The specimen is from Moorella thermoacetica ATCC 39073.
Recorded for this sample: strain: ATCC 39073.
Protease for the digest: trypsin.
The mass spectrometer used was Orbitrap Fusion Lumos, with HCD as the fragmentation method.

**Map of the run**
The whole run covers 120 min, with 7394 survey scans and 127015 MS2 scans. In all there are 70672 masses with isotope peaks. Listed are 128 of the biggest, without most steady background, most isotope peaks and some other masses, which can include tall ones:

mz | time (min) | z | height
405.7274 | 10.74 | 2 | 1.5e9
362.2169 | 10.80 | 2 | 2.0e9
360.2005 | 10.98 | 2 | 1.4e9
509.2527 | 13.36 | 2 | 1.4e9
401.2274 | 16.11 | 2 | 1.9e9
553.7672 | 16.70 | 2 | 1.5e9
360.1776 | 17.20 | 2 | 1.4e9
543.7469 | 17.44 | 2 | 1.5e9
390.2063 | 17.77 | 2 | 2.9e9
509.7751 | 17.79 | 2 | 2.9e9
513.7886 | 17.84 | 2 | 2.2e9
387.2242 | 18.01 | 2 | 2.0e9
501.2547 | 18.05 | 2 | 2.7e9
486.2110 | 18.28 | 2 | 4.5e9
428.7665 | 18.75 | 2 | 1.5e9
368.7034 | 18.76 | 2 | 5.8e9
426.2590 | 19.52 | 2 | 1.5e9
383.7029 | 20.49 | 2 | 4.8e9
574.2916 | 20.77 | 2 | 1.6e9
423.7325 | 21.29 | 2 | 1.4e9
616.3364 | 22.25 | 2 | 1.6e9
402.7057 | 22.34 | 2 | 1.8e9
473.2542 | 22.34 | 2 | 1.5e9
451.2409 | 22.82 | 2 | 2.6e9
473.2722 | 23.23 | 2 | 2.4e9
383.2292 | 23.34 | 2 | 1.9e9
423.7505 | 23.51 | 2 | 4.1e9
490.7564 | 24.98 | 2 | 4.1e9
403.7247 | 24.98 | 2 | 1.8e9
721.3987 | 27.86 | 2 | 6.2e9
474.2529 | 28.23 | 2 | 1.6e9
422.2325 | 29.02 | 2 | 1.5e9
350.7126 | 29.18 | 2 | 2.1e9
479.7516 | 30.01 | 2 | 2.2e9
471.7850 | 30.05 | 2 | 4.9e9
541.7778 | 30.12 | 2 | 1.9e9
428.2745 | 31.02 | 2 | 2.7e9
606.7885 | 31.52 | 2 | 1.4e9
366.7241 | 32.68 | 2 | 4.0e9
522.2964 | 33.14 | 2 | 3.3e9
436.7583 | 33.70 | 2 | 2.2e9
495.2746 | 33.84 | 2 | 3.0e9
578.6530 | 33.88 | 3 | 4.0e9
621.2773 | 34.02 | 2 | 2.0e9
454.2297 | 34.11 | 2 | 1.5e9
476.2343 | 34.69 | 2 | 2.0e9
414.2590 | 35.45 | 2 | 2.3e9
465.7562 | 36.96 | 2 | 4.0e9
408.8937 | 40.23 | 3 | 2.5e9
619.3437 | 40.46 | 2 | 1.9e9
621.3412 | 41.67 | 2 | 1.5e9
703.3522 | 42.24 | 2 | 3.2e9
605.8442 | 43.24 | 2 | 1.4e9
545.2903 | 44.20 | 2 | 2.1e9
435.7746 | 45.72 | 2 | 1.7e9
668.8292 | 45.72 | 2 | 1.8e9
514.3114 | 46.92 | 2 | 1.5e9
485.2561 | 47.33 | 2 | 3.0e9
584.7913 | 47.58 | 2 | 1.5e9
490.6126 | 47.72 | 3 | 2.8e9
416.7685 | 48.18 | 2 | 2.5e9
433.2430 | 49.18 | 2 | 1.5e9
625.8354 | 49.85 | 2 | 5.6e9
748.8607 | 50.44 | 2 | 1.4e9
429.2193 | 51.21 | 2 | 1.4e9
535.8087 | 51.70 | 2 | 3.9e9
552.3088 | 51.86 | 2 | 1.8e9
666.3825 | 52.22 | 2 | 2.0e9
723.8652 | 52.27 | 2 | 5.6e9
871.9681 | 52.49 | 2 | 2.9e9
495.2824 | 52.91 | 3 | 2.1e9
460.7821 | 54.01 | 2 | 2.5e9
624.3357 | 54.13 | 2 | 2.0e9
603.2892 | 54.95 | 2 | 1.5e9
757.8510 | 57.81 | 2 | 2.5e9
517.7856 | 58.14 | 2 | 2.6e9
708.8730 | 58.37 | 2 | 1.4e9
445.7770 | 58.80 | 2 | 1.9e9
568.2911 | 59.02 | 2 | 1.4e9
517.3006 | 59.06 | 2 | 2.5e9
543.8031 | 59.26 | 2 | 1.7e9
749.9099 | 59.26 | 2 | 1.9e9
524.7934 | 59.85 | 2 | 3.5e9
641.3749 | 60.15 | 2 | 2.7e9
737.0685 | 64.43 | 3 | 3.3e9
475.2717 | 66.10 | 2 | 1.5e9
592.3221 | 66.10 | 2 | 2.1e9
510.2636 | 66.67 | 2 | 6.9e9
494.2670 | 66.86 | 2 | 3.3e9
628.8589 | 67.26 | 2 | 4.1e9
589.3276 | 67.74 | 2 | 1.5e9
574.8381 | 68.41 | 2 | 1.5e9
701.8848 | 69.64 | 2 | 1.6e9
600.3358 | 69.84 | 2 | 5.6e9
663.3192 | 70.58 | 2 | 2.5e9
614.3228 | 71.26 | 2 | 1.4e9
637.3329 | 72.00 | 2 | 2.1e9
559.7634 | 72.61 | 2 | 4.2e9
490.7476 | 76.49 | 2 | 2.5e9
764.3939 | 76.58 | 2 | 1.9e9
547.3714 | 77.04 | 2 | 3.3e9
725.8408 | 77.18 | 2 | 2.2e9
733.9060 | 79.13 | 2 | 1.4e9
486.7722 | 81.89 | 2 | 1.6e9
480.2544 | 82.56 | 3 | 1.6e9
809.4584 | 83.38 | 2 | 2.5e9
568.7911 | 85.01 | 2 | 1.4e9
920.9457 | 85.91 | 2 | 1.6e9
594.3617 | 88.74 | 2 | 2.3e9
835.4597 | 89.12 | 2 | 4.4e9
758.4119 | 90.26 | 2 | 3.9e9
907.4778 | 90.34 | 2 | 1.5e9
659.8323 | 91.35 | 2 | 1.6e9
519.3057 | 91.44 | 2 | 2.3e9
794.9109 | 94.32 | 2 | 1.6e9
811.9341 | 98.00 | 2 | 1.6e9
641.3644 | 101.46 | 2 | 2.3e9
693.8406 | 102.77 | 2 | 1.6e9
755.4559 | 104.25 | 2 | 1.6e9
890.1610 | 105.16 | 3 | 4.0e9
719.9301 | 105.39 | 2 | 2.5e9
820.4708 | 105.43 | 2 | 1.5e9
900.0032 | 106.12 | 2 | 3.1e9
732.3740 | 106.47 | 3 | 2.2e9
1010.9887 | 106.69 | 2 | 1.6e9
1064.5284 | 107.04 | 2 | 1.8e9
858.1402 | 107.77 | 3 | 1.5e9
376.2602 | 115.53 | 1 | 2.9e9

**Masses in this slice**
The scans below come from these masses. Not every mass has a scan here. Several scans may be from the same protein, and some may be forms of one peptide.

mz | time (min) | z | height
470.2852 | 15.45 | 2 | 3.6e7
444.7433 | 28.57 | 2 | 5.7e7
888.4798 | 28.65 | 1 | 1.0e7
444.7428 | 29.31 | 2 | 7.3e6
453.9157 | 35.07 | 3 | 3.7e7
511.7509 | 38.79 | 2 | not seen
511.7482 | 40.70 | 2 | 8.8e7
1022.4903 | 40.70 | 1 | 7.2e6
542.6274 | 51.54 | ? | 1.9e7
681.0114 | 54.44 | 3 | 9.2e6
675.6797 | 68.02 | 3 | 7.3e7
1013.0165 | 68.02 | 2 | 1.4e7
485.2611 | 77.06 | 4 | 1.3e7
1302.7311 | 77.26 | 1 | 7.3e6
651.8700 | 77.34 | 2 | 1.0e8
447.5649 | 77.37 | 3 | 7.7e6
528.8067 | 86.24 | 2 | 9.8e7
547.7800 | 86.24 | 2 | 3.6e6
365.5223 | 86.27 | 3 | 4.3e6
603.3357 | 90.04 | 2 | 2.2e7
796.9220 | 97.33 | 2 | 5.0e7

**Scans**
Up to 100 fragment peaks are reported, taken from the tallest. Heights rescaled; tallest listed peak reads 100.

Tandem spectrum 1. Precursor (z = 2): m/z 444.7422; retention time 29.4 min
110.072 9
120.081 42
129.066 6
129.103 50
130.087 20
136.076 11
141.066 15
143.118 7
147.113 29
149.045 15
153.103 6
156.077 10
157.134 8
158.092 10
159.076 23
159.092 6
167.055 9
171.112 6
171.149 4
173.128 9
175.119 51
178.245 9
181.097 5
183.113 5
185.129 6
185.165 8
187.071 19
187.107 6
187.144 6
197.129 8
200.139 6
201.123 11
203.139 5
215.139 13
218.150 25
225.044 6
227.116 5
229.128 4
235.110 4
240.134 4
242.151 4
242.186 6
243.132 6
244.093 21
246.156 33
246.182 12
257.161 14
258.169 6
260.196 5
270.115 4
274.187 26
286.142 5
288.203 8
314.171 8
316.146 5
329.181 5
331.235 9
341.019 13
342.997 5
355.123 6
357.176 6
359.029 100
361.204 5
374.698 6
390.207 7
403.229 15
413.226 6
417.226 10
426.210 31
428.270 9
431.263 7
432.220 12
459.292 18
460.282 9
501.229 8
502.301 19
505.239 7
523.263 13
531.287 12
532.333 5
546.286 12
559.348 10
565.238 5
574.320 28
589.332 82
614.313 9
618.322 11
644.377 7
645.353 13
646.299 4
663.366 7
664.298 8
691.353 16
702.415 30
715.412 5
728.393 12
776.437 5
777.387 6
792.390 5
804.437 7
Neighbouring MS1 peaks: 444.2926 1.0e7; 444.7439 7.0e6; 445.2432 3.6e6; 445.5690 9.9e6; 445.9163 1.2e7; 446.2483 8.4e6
Annotated peaks: 589.33 is y5, 175.12 is y1, 702.42 is y6, 274.19 is y2, 159.08 is a2, 502.30 is y4, 187.07 is b2, 403.23 is y3, 257.16 is y2-NH3, 158.09 is y1-NH3
Match: GEISVEVR
P(correct): 99%
From: Lysine--tRNA ligase (lysS, Q2RM49)
Apparently also in the isolation window: RPGDPPALVADAR (3+, m/z 445.58): 246.16 is y2, 426.21 is b4, 432.22 is y4, 523.26 is b5, 531.29 is y5, 644.38 is y6, 691.35 is b7, 715.41 is y7, 804.44 is b8

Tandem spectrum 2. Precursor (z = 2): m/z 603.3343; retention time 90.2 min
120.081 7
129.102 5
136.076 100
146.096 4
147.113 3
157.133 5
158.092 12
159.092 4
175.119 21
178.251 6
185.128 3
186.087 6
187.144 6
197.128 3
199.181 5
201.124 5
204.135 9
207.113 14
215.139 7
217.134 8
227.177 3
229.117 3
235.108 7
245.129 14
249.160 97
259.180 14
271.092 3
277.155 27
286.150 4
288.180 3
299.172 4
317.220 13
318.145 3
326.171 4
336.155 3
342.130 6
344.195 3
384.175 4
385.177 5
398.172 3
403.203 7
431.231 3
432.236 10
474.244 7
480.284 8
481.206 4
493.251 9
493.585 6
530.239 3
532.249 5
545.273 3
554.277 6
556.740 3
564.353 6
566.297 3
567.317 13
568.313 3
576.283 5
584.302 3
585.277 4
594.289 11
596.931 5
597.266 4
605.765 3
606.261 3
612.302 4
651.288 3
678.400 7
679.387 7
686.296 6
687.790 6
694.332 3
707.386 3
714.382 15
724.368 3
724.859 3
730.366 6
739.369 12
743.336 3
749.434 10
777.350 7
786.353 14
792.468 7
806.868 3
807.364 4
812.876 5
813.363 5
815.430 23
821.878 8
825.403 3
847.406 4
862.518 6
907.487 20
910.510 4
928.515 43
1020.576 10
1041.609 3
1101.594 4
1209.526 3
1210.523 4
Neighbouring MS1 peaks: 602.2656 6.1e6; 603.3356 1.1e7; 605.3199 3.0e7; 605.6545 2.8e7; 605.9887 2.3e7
Annotated peaks: 136.08 is Imm-Y, 249.16 is a2, 928.52 is y8, 277.16 is b2, 815.43 is y7, 714.38 is y6, 207.11 is FS-CO internal, 317.22 is y3, 567.32 is y5, 204.14 is y2, 480.28 is y4, 120.08 is Imm-F, 215.14 is LT internal, 235.11 is FS internal, 187.14 is LT-CO internal, 129.10 is y1-H2O, 199.18 is IL-CO internal, 910.51 is y8-H2O, 197.13 is LT-H2O internal, 707.39 is b6-H2O, 318.15 is TFS-H2O internal, 147.11 is y1, 227.18 is IL internal, 1041.61 is y9, 398.17 is FSY internal, 336.16 is TFS internal
Match: YILTFSYLGK with an M+1 precursor
P(correct): 90%
From: Uncharacterized protein (Moth_0366, Q2RLI9)

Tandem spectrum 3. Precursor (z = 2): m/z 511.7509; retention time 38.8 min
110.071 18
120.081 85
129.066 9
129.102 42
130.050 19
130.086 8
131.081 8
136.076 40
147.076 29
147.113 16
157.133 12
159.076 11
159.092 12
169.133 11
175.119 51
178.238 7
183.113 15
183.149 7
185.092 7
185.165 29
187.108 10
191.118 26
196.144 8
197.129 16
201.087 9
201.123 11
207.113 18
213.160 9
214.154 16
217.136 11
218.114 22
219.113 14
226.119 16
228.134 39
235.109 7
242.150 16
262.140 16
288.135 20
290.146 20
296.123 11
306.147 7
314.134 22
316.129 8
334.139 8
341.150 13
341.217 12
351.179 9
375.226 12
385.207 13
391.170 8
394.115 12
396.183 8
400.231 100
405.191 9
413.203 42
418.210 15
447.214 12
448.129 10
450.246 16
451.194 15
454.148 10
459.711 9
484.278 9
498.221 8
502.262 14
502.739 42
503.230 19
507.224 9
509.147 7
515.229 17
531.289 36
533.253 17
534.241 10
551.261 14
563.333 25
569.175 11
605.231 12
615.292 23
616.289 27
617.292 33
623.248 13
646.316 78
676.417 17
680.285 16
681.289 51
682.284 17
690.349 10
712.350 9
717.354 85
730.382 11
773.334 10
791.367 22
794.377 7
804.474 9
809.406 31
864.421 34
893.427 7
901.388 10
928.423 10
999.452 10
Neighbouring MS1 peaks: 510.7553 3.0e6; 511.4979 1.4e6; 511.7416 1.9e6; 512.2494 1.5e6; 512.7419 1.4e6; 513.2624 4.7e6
Annotated peaks: 717.35 is y6, 120.08 is Imm-F, 646.32 is y5, 175.12 is y1, 502.74 is parent-H2O^2+, 531.29 is y4, 864.42 is y7, 288.14 is b3-H2O, 290.15 is y2, 159.08 is b2, 131.08 is a2, 334.14 is FAD internal, 306.15 is b3
Match: ASFADLQDR
P(correct): 99%
From: Lysine--tRNA ligase (lysS, Q2RM49)

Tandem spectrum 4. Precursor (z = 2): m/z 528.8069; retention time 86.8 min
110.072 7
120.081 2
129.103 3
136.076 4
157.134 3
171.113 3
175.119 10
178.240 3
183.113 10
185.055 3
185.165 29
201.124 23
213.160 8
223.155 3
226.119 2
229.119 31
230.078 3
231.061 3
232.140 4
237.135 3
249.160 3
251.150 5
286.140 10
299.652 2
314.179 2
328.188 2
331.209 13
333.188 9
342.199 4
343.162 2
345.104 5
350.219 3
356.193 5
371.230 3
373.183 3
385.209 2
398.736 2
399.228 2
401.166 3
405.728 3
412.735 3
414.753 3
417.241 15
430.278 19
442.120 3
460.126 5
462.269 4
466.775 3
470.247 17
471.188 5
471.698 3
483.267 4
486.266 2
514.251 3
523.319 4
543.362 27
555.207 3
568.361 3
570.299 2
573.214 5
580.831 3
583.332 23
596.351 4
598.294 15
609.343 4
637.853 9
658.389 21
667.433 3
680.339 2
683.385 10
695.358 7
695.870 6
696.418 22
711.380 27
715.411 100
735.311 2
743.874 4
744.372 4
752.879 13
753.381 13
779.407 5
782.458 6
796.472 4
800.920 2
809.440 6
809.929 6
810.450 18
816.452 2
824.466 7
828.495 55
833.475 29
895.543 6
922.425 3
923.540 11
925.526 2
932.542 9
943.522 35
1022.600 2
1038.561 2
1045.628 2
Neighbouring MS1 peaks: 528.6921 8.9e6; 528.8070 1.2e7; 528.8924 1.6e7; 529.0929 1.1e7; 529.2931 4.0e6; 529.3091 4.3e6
Annotated peaks: 715.41 is y7, 828.50 is y8, 943.52 is y9, 229.12 is b2, 185.17 is IV-CO internal, 543.36 is y5, 201.12 is a2, 658.39 is y6, 430.28 is y4, 331.21 is y3, 175.12 is y1, 286.14 is DIG internal, 213.16 is IV internal, 342.20 is b3, 514.25 is b5, 371.23 is a4, 401.17 is DIGD internal, 171.11 is IG internal, 414.75 is y8^2+, 399.23 is b4, 385.21 is GDIV internal, 314.18 is y3-NH3, 328.19 is DIV internal
Match: LDIGDIVGVR
P(correct): 99%
From: Lysine--tRNA ligase (lysS, Q2RM49)

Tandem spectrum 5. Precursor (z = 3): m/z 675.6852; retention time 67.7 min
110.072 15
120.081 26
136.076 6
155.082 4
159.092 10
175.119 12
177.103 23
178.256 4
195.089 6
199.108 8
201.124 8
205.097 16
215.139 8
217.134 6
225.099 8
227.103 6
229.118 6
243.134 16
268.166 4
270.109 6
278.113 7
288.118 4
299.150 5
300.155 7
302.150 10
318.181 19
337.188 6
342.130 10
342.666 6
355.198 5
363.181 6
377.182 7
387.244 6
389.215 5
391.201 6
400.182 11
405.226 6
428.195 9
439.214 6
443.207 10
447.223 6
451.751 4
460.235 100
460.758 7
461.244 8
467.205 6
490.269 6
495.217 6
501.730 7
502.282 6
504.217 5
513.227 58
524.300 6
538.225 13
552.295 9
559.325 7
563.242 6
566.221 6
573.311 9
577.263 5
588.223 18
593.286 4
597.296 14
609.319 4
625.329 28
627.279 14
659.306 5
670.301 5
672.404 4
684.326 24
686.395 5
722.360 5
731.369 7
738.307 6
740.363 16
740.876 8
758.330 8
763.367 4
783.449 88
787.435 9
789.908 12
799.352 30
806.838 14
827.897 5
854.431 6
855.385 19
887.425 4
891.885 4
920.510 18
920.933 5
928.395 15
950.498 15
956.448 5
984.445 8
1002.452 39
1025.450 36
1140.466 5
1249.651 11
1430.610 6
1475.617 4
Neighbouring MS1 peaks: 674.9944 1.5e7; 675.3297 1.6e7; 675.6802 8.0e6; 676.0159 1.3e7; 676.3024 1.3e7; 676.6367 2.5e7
Annotated peaks: 783.45 is y9, 625.33 is y13^2+, 120.08 is Imm-F, 177.10 is a2, 318.18 is b3, 920.51 is y10, 205.10 is b2, 110.07 is Imm-H, 175.12 is y1, 789.91 is y16^2+, 1249.65 is y13, 573.31 is y7, 731.37 is y15-H2O^2+, 460.76 is y10^2+, 300.16 is TPT internal, 854.43 is y17^2+, 467.21 is PTMH internal, 447.22 is b4, 686.40 is y8
Match: GFLEVETPTMHPIAGGAAAR
P(correct): 90%
From: Lysine--tRNA ligase (lysS, Q2RM49)

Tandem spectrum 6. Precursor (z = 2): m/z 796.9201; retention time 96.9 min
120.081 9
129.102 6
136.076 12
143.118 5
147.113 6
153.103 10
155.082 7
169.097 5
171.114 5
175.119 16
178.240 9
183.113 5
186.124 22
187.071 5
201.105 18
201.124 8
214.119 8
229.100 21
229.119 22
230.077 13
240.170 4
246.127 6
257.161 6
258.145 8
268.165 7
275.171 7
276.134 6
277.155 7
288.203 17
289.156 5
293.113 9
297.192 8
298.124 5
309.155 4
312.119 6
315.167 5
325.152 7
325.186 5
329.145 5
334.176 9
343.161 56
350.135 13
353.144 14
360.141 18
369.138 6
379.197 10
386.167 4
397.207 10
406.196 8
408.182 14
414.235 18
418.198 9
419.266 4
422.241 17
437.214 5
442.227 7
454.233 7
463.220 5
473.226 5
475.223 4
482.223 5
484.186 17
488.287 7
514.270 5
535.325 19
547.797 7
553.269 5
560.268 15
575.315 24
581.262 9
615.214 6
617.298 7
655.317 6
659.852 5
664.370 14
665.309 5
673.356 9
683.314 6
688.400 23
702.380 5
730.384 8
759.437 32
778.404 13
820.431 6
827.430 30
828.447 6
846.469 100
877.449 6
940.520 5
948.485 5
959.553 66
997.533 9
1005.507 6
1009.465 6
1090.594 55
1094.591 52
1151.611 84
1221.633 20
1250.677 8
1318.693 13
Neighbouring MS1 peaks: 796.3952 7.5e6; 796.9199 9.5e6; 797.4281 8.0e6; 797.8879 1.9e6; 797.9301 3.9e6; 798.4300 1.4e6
Annotated peaks: 1151.61 is y10, 343.16 is b3, 1094.59 is y9, 827.43 is y6, 229.12 is b2, 535.33 is y4, 414.24 is a4, 422.24 is y3, 560.27 is PGIYE internal, 664.37 is y5, 136.08 is Imm-Y, 120.08 is Imm-F, 673.36 is PGIYEL internal, 997.53 is y8, 334.18 is GIY internal, 1250.68 is y11, 406.20 is IYE internal, 201.12 is a2, 258.15 is y2-NH3, 268.17 is PGI internal, 275.17 is y2, 325.15 is b3-H2O, 442.23 is b4, 547.80 is y9^2+, 147.11 is y1, 129.10 is y1-H2O, 257.16 is y2-H2O, 315.17 is a3, 482.22 is b5-NH3, 553.27 is YELF internal, 463.22 is GIYE internal, 940.52 is y7, 329.15 is DNV internal, 325.19 is GPGI internal, 386.17 is DNVG internal
Match: LDNVGPGIYELFQK
P(correct): 99%
From: Lysine--tRNA ligase (lysS, Q2RM49)
Apparently also in the isolation window: EGSPMMLSAISAELR (2+, m/z 796.39): 175.12 is y1, 187.07 is b2, 288.20 is y2, 488.29 is y4, 575.32 is y5, 688.40 is y6, 759.44 is y7, 846.47 is y8, 959.55 is y9, 1090.59 is y10, 1221.63 is y11, 1318.69 is y12

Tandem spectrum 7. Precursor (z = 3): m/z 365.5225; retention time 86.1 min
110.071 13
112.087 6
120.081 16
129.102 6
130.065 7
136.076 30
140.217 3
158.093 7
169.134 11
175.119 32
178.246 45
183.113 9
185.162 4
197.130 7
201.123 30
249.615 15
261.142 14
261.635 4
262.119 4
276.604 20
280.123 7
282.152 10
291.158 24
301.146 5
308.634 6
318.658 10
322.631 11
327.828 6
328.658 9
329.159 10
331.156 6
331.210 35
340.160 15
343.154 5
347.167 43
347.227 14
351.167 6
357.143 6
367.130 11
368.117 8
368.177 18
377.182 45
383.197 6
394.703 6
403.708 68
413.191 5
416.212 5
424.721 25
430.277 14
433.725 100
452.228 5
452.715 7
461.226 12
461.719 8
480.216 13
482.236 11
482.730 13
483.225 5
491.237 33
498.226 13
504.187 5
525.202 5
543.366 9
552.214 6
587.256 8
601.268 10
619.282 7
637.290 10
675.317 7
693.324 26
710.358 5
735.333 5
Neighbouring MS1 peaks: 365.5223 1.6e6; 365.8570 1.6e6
Compared with scan 4, this peptide measures about 37.95 Da heavier. Recurring here: that scan's y1, y3, y4 and y5. Moved by the same mass, divided by the ion's charge: scan 4's y8^2+ to 433.73.
Annotated peaks: 433.73 is y8^2+, 377.18 is y7^2+, 331.21 is y3, 491.24 is y9^2+, 175.12 is y1, 201.12 is a2, 424.72 is y8-H2O^2+, 368.18 is y7-H2O^2+, 340.16 is y6-NH3^2+, 430.28 is y4, 482.24 is y9-H2O^2+, 543.37 is y5, 158.09 is y1-NH3, 327.83 is y9^3+, 112.09 is Imm-R-NH3
Match: LDIGDIVGVR, carrying a calcium ion in place of two protons (+37.947 Da) at an undetermined site
P(correct): 90%
From: Lysine--tRNA ligase (lysS, Q2RM49)

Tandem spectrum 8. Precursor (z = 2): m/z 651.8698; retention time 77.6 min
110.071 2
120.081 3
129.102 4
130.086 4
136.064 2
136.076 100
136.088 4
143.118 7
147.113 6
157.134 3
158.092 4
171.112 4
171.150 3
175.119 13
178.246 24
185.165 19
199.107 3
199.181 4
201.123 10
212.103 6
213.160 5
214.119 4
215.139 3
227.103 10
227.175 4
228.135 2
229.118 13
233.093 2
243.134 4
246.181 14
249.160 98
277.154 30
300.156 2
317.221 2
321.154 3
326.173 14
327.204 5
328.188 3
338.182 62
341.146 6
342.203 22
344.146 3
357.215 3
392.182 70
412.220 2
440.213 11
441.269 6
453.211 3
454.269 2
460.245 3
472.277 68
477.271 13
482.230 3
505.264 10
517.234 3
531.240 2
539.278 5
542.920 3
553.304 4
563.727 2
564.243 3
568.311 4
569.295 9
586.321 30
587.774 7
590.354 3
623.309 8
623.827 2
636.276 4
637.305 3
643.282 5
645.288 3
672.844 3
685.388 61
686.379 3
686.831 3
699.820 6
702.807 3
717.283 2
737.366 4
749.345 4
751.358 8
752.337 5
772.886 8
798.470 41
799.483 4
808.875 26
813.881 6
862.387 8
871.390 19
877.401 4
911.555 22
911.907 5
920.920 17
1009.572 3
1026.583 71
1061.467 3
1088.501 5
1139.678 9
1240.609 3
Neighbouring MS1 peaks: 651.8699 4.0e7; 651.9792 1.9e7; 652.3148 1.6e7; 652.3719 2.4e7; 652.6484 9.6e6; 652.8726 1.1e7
Annotated peaks: 136.08 is Imm-Y, 249.16 is a2, 1026.58 is y9, 392.18 is b3, 472.28 is y4, 685.39 is y6, 798.47 is y7, 277.15 is b2, 586.32 is y5, 342.20 is LDL internal, 911.56 is y8, 185.17 is IV-CO internal, 326.17 is PEV internal, 246.18 is y2, 229.12 is LD internal, 477.27 is a4, 440.21 is VNPE internal, 505.26 is b4, 201.12 is LD-CO internal, 227.10 is PE internal, 569.30 is y5-NH3, 147.11 is y1, 341.15 is NPE internal, 212.10 is NP internal, 441.27 is DLIV internal, 213.16 is IV internal, 327.20 is IVN internal, 129.10 is y1-H2O, 199.18 is LI-CO internal, 214.12 is VN internal, 130.09 is y1-NH3, 227.18 is LI internal, 568.31 is y5-H2O, 357.22 is y3-H2O, 199.11 is PE-CO internal, 454.27 is y4-H2O
Match: YLDLIVNPEVK
P(correct): 99%
From: Lysine--tRNA ligase (lysS, Q2RM49)

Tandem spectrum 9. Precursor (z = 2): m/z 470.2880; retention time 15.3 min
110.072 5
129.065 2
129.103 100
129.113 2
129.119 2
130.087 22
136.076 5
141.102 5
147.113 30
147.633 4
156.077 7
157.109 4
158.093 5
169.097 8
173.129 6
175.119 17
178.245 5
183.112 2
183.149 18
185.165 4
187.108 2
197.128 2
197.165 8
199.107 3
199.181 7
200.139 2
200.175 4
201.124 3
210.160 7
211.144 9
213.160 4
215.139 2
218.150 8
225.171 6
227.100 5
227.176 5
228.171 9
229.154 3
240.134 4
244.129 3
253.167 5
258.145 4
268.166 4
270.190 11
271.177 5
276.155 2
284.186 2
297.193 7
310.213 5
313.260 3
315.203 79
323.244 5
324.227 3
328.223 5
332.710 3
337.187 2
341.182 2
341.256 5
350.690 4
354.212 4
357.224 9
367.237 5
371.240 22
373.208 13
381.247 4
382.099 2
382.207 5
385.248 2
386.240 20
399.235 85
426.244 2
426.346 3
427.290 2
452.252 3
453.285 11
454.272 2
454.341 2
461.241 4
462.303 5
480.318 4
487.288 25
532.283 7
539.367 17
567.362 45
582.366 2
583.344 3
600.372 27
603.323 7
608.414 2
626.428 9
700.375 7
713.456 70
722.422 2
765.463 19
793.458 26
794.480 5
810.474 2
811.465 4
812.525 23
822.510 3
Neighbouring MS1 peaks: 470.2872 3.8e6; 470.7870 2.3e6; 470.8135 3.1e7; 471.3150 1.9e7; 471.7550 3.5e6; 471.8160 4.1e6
Annotated peaks: 129.10 is y1-H2O, 567.36 is b5, 147.11 is y1, 793.46 is b7, 130.09 is y1-NH3, 765.46 is a7, 539.37 is a5, 373.21 is y3, 357.22 is b3, 173.13 is a2, 258.15 is y2-H2O, 201.12 is b2, 583.34 is y5, 332.71 is b6^2+, 722.42 is y6-NH3, 454.27 is b4, 129.11 is Imm-R, 276.16 is y2, 284.19 is b5^2+, 183.11 is b2-H2O
Match: SLRPLPEK
P(correct): 90%
From: Lysine--tRNA ligase (lysS, Q2RM49)
Apparently also in the isolation window: KVIITAPAK (2+, m/z 470.81): 218.15 is y2, 228.17 is b2, 315.20 is y3, 341.26 is b3, 386.24 is y4, 454.34 is b4, 487.29 is y5, 600.37 is y6, 626.43 is b6, 713.46 is y7, 812.53 is y8

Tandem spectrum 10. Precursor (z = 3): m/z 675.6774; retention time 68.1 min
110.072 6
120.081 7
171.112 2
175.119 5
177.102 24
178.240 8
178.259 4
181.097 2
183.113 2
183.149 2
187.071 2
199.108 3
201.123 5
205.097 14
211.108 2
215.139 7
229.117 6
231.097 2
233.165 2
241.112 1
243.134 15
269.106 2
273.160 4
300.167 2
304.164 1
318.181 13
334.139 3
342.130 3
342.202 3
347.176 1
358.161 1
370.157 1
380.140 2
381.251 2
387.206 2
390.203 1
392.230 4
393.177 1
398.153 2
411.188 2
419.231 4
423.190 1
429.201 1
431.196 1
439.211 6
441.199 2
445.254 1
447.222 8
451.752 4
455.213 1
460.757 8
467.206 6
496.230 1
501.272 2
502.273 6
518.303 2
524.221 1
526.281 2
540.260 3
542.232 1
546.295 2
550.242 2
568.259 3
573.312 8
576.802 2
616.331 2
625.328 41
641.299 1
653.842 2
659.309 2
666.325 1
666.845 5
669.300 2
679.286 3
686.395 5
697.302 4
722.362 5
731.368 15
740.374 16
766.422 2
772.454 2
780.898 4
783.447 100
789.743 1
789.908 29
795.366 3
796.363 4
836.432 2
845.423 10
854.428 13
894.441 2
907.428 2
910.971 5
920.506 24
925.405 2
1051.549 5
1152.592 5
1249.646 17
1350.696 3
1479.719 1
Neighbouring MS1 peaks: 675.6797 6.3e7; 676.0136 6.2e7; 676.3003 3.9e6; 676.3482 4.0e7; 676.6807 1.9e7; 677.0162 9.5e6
The same precursor as scan 5 and at about the same time. The peaks in common include scan 5's y8, y9, y10, y10^2+, y13, y13^2+, y16^2+ and y17^2+.
Annotated peaks: 783.45 is y9, 625.33 is y13^2+, 789.91 is y16^2+, 177.10 is a2, 920.51 is y10, 1249.65 is y13, 740.37 is y15^2+, 731.37 is y15-H2O^2+, 243.13 is LE internal, 205.10 is b2, 318.18 is b3, 854.43 is y17^2+, 845.42 is y17-H2O^2+, 460.76 is y10^2+, 573.31 is y7, 447.22 is b4, 215.14 is LE-CO internal, 120.08 is Imm-F, 502.27 is y6, 110.07 is Imm-H, 229.12 is EV internal, 467.21 is PTMH internal, 1152.59 is y12, 666.85 is y14-H2O^2+, 910.97 is y18^2+, 201.12 is EV-CO internal, 175.12 is y1, 686.40 is y8, 1051.55 is y11, 392.23 is y9^2+, 419.23 is a4, 780.90 is y16-H2O^2+, 199.11 is TP internal, 342.20 is LEV internal, 1350.70 is y14, 576.80 is y12^2+, 526.28 is y11^2+, 181.10 is TP-H2O internal, 211.11 is EV-H2O internal, 269.11 is MH internal, 766.42 is y9-NH3, 231.10 is ET internal, 171.11 is TP-CO internal, 546.30 is b5, 445.25 is y5, 358.16 is EVE internal, 370.16 is TMH internal, 431.20 is TPTM internal, 241.11 is MH-CO internal, 429.20 is ETPT internal, 390.20 is FLE internal
Match: GFLEVETPTMHPIAGGAAAR
P(correct): 99%
From: Lysine--tRNA ligase (lysS, Q2RM49)

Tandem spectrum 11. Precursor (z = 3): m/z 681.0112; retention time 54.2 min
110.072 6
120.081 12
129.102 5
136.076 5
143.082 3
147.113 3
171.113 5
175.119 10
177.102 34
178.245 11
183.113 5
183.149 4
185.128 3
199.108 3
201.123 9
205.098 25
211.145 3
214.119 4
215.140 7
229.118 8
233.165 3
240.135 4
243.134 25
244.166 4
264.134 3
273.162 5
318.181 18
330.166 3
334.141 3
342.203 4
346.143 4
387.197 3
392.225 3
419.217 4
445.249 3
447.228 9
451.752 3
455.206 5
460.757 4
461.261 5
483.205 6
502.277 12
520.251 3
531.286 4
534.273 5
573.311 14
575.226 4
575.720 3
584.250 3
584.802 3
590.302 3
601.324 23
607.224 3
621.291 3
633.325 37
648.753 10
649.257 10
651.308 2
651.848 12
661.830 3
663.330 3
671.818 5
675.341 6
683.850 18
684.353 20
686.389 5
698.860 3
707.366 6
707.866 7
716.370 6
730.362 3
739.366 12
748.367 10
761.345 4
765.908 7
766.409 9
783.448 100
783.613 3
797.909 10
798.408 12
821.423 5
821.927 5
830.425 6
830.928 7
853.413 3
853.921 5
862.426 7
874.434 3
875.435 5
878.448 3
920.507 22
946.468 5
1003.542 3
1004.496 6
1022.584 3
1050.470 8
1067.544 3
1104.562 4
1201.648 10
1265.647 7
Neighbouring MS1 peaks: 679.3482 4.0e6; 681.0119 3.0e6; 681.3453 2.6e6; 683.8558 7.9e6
Against scan 5, the neutral mass is about 15.98 Da heavier. The peaks in common include that scan's b3, b4, y1, y7, y8, y9, y10 and y10^2+. Moved by the same mass, divided by the ion's charge: scan 5's y13 to 1265.65, y13^2+ to 633.33, y16^2+ to 797.91, y17^2+ to 862.43.
Annotated peaks: 783.45 is y9, 633.33 is y13^2+, 177.10 is a2, 205.10 is b2, 243.13 is LE internal, 601.32 is y13-CH4SO^2+, 920.51 is y10, 684.35 is y14^2+ isotope, 683.85 is y14^2+, 318.18 is b3, 573.31 is y7, 798.41 is y16^2+ isotope, 120.08 is Imm-F, 502.28 is y6, 651.85 is y14-CH4SO^2+, 739.37 is y15-H2O^2+, 748.37 is y15^2+, 175.12 is y1, 797.91 is y16^2+, 1201.65 is y13-CH4SO, 201.12 is EV-CO internal, 766.41 is y9-NH3, 447.23 is b4, 229.12 is EV internal, 830.93 is y17-CH4SO^2+ isotope, 862.43 is y17^2+, 215.14 is LE-CO internal, 765.91 is y16-CH4SO^2+, 1265.65 is y13, 716.37 is y15-CH4SO^2+, 110.07 is Imm-H, 483.21 is PTM[+15.9949]H internal, 830.43 is y17-CH4SO^2+, 675.34 is b6, 686.39 is y8, 534.27 is y11^2+, 853.92 is b17-H2O^2+, 171.11 is TP-CO internal, 346.14 is PTM[+15.9949] internal, 183.15 is PI-CO internal, 460.76 is y10^2+, 214.12 is AAA internal, 342.20 is LEV internal, 1067.54 is y11, 1003.54 is y11-CH4SO, 199.11 is TP internal, 584.80 is y12^2+, 143.08 is AA internal, 211.15 is PI internal, 445.25 is y5, 392.23 is y9^2+, 185.13 is IA internal, 330.17 is VET internal, 853.41 is y17-H2O^2+
Match: GFLEVETPTM[+15.9949]HPIAGGAAAR
P(correct): 99%
From: Lysine--tRNA ligase (lysS, Q2RM49)

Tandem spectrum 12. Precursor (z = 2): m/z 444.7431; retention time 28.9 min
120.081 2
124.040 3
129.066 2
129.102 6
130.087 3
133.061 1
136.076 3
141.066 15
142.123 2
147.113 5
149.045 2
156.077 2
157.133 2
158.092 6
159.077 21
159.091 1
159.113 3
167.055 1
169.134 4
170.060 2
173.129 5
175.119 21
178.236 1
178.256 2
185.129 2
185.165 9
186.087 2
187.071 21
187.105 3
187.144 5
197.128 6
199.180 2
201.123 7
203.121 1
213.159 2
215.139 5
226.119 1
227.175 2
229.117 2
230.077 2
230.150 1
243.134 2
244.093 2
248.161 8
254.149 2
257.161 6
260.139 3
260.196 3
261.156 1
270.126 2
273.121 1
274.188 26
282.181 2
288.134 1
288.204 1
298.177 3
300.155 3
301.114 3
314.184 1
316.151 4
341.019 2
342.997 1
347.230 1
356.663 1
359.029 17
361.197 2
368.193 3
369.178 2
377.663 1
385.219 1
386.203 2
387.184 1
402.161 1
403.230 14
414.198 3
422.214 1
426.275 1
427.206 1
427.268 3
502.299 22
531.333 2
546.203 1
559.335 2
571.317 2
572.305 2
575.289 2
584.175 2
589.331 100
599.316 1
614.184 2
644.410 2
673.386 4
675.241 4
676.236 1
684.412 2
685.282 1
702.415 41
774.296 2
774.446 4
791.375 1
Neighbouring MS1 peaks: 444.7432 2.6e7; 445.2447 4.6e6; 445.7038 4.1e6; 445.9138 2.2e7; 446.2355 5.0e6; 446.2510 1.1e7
Same precursor as scan 1 and at about the same time. Shared peaks include that scan's b2, y1, y2, y3, y4, y5 and y6.
Annotated peaks: 589.33 is y5, 702.42 is y6, 274.19 is y2, 502.30 is y4, 175.12 is y1, 159.08 is a2, 187.07 is b2, 403.23 is y3, 201.12 is IS internal, 257.16 is y2-NH3, 158.09 is y1-NH3, 215.14 is EI-CO internal, 173.13 is IS-CO internal, 316.15 is SVE internal, 300.16 is b3, 571.32 is y5-H2O, 386.20 is y3-NH3, 229.12 is VE internal, 369.18 is b4-H2O, 572.31 is y5-NH3, 243.13 is EI internal, 387.18 is b4, 385.22 is y3-H2O
Match: GEISVEVR
P(correct): 99%
From: Lysine--tRNA ligase (lysS, Q2RM49)

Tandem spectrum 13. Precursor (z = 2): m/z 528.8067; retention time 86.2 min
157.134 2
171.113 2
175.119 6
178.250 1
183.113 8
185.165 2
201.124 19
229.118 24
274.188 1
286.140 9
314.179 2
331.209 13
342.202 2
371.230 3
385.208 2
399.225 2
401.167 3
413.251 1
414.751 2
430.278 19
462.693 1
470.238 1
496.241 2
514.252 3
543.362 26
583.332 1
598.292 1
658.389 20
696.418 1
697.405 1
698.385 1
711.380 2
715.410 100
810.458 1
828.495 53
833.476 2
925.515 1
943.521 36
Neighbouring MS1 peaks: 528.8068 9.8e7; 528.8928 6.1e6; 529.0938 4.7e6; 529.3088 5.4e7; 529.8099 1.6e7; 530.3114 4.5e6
The same precursor as scan 4. The peaks in common include scan 4's y3, y4, y5, y6, y7, y8, y8^2+ and y9.
Annotated peaks: 715.41 is y7, 828.50 is y8, 943.52 is y9, 543.36 is y5, 229.12 is b2, 658.39 is y6, 430.28 is y4, 201.12 is a2, 331.21 is y3, 286.14 is DIG internal, 175.12 is y1, 514.25 is b5, 401.17 is DIGD internal, 371.23 is a4, 399.23 is b4, 414.75 is y8^2+, 314.18 is y3-NH3, 171.11 is IG internal, 342.20 is b3, 385.21 is GDIV internal, 496.24 is b5-H2O, 413.25 is y4-NH3, 925.52 is y9-H2O, 697.41 is y7-H2O, 698.39 is y7-NH3, 274.19 is y2
Match: LDIGDIVGVR
P(correct): 99%
From: Lysine--tRNA ligase (lysS, Q2RM49)

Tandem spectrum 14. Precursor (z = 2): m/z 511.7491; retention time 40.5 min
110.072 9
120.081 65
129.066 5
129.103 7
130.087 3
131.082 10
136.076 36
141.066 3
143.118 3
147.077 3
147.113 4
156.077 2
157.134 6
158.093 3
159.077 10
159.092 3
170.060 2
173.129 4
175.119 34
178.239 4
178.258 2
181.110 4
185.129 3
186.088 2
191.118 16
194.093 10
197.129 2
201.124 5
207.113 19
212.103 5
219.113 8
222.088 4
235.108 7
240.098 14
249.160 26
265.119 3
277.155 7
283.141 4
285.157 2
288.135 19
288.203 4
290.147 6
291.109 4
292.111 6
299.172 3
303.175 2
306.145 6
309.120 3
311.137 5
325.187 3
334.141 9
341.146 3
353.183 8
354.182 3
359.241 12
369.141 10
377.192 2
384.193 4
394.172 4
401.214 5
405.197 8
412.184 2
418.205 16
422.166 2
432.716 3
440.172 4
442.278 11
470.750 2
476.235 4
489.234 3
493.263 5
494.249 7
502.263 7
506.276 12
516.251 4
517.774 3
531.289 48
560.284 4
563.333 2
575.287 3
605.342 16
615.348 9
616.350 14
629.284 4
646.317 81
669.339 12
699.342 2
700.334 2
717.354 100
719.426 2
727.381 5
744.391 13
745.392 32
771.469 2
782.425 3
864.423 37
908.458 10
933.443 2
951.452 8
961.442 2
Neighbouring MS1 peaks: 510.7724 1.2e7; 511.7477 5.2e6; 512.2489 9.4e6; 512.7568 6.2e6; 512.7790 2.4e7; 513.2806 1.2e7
The same precursor as scan 3, but 2 min later. Shared peaks include scan 3's b2, b3, y1, y2, y4, y5, y6 and y7.
Annotated peaks: 717.35 is y6, 646.32 is y5, 120.08 is Imm-F, 531.29 is y4, 864.42 is y7, 175.12 is y1, 207.11 is SF-CO internal, 288.14 is b3-H2O, 418.21 is y3, 191.12 is FA-CO internal, 131.08 is a2, 159.08 is b2, 334.14 is FAD internal, 219.11 is FA internal, 951.45 is y8, 235.11 is SF internal, 306.15 is b3, 290.15 is y2, 476.24 is y8^2+, 629.28 is y5-NH3, 141.07 is b2-H2O, 158.09 is y1-NH3, 432.72 is y7^2+, 700.33 is y6-NH3, 933.44 is y8-H2O, 699.34 is y6-H2O
Match: ASFADLQDR
P(correct): 99%
From: Lysine--tRNA ligase (lysS, Q2RM49)
Apparently also in the isolation window: LYELTPER (2+, m/z 510.77): 277.16 is b2, 401.21 is y3, 502.26 is y4, 615.35 is y5, 744.39 is y6

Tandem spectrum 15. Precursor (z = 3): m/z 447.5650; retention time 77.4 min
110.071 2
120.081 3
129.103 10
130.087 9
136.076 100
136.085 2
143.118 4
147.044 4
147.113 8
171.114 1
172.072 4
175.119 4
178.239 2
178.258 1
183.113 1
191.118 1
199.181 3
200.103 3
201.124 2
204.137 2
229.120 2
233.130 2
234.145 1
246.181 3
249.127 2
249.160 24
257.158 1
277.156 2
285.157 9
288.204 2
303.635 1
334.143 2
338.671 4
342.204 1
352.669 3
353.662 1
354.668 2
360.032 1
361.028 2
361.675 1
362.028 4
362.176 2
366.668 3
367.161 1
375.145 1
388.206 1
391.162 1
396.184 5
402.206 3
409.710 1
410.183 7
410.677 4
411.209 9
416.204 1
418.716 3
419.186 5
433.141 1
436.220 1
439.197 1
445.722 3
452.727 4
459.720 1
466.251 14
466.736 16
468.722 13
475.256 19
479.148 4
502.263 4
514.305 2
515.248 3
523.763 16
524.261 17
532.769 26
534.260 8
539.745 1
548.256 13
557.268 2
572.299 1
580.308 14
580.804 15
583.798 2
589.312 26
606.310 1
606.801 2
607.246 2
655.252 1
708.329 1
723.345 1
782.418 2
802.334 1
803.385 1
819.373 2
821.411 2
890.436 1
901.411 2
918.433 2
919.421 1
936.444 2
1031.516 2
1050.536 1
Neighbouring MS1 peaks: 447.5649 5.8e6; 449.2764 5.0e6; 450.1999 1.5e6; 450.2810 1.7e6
Compared with scan 8, this peptide measures about 37.95 Da heavier. The peaks in common include scan 8's b2, y1 and y2. Moved by the same mass: that scan's y6 to 723.35.
Annotated peaks: 136.08 is Imm-Y, 532.77 is y9^2+, 589.31 is y10^2+, 249.16 is a2, 475.26 is y8^2+, 524.26 is y9-NH3^2+, 523.76 is y9-H2O^2+, 580.80 is y10-NH3^2+, 466.25 is y8-H2O^2+, 580.31 is y10-H2O^2+, 129.10 is y1-H2O, 130.09 is y1-NH3, 147.11 is y1, 418.72 is y7^2+, 246.18 is y2, 362.18 is y6^2+, 607.25 is y5-NH3, 201.12 is LD-CO internal, 229.12 is LD internal, 277.16 is b2, 723.35 is y6, 353.66 is y6-NH3^2+, 409.71 is y7-H2O^2+, 342.20 is LDL internal, 303.64 is y5-H2O^2+
Match: YLDLIVNPEVK, carrying a calcium ion in place of two protons (+37.947 Da) at an undetermined site
P(correct): 90%
From: Lysine--tRNA ligase (lysS, Q2RM49)

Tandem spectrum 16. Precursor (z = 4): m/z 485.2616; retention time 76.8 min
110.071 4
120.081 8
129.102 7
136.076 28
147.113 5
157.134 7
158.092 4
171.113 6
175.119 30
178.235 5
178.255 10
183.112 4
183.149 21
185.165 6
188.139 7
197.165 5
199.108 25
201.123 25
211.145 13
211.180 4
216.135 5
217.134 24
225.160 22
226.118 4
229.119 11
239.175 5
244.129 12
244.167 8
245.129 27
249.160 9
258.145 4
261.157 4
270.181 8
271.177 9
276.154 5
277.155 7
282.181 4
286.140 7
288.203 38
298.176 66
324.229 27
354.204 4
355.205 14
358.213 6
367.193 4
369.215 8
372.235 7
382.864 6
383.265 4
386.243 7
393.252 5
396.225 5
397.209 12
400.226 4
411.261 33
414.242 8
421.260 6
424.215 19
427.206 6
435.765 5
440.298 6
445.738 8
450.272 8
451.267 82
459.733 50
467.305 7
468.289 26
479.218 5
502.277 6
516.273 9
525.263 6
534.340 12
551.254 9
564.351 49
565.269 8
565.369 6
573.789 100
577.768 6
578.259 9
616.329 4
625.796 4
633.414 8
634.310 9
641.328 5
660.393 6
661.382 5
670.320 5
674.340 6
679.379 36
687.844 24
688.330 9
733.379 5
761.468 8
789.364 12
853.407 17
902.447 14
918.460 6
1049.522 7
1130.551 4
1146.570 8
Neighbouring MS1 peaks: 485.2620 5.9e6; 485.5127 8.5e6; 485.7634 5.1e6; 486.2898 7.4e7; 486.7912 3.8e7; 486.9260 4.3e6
Annotated peaks: 573.79 is b10^2+, 451.27 is y3, 459.73 is b8^2+, 564.35 is y4, 288.20 is y2, 679.38 is y5, 175.12 is y1, 136.08 is Imm-Y, 245.13 is b2, 201.12 is LD-CO internal, 217.13 is a2, 687.84 is b12^2+, 424.22 is b7^2+, 229.12 is LD internal, 249.16 is LY-CO internal, 516.27 is b9^2+, 271.18 is y2-NH3, 1146.57 is b10, 445.74 is y7-NH3^2+, 120.08 is Imm-F, 277.16 is LY internal, 358.21 is b3, 502.28 is y8-NH3^2+, 382.86 is b10^3+, 918.46 is b8, 733.38 is b6, 110.07 is Imm-H, 158.09 is y1-NH3, 367.19 is b6^2+
Match: PFITHHNALDIDLYLR
P(correct): 99%
From: Lysine--tRNA ligase (lysS, Q2RM49)

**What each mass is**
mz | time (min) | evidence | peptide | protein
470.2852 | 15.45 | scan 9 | SLRPLPEK | lysS
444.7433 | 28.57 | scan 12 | GEISVEVR | lysS
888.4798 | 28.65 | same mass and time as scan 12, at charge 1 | GEISVEVR | lysS
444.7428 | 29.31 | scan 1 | GEISVEVR | lysS
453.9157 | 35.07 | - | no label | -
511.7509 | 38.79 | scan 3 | ASFADLQDR | lysS
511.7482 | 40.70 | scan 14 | ASFADLQDR | lysS
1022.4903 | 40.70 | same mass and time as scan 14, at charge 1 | ASFADLQDR | lysS
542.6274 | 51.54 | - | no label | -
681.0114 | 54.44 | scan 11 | GFLEVETPTM[+15.9949]HPIAGGAAAR | lysS
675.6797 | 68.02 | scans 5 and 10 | GFLEVETPTMHPIAGGAAAR | lysS
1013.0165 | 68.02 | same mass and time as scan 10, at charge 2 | GFLEVETPTMHPIAGGAAAR | lysS
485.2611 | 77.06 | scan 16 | PFITHHNALDIDLYLR | lysS
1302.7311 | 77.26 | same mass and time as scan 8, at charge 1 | YLDLIVNPEVK | lysS
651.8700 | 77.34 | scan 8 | YLDLIVNPEVK | lysS
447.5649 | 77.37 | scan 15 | YLDLIVNPEVK with a calcium ion in place of two protons (+37.947 Da); the site is not settled | lysS
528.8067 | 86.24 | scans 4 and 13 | LDIGDIVGVR | lysS
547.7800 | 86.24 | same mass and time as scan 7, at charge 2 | LDIGDIVGVR, carrying a calcium ion in place of two protons (+37.947 Da) at an undetermined site | lysS
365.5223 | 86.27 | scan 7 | LDIGDIVGVR with a calcium ion in place of two protons (+37.947 Da); the site is not settled | lysS
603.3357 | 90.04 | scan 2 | YILTFSYLGK with an M+1 precursor | Uncharacterized protein (Q2RLI9)
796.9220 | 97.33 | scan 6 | LDNVGPGIYELFQK | lysS

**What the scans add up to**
- Scans 1, 3, 4, 5, 6, 7, 8, 9, 10, 11, 12, 13, 14, 15 and 16: 8 peptides of Lysine--tRNA ligase (lysS, Q2RM49). These scans cover residues 68-76, 86-109, 118-125, 133-140, 155-165 and 186-221 of its 489 residues.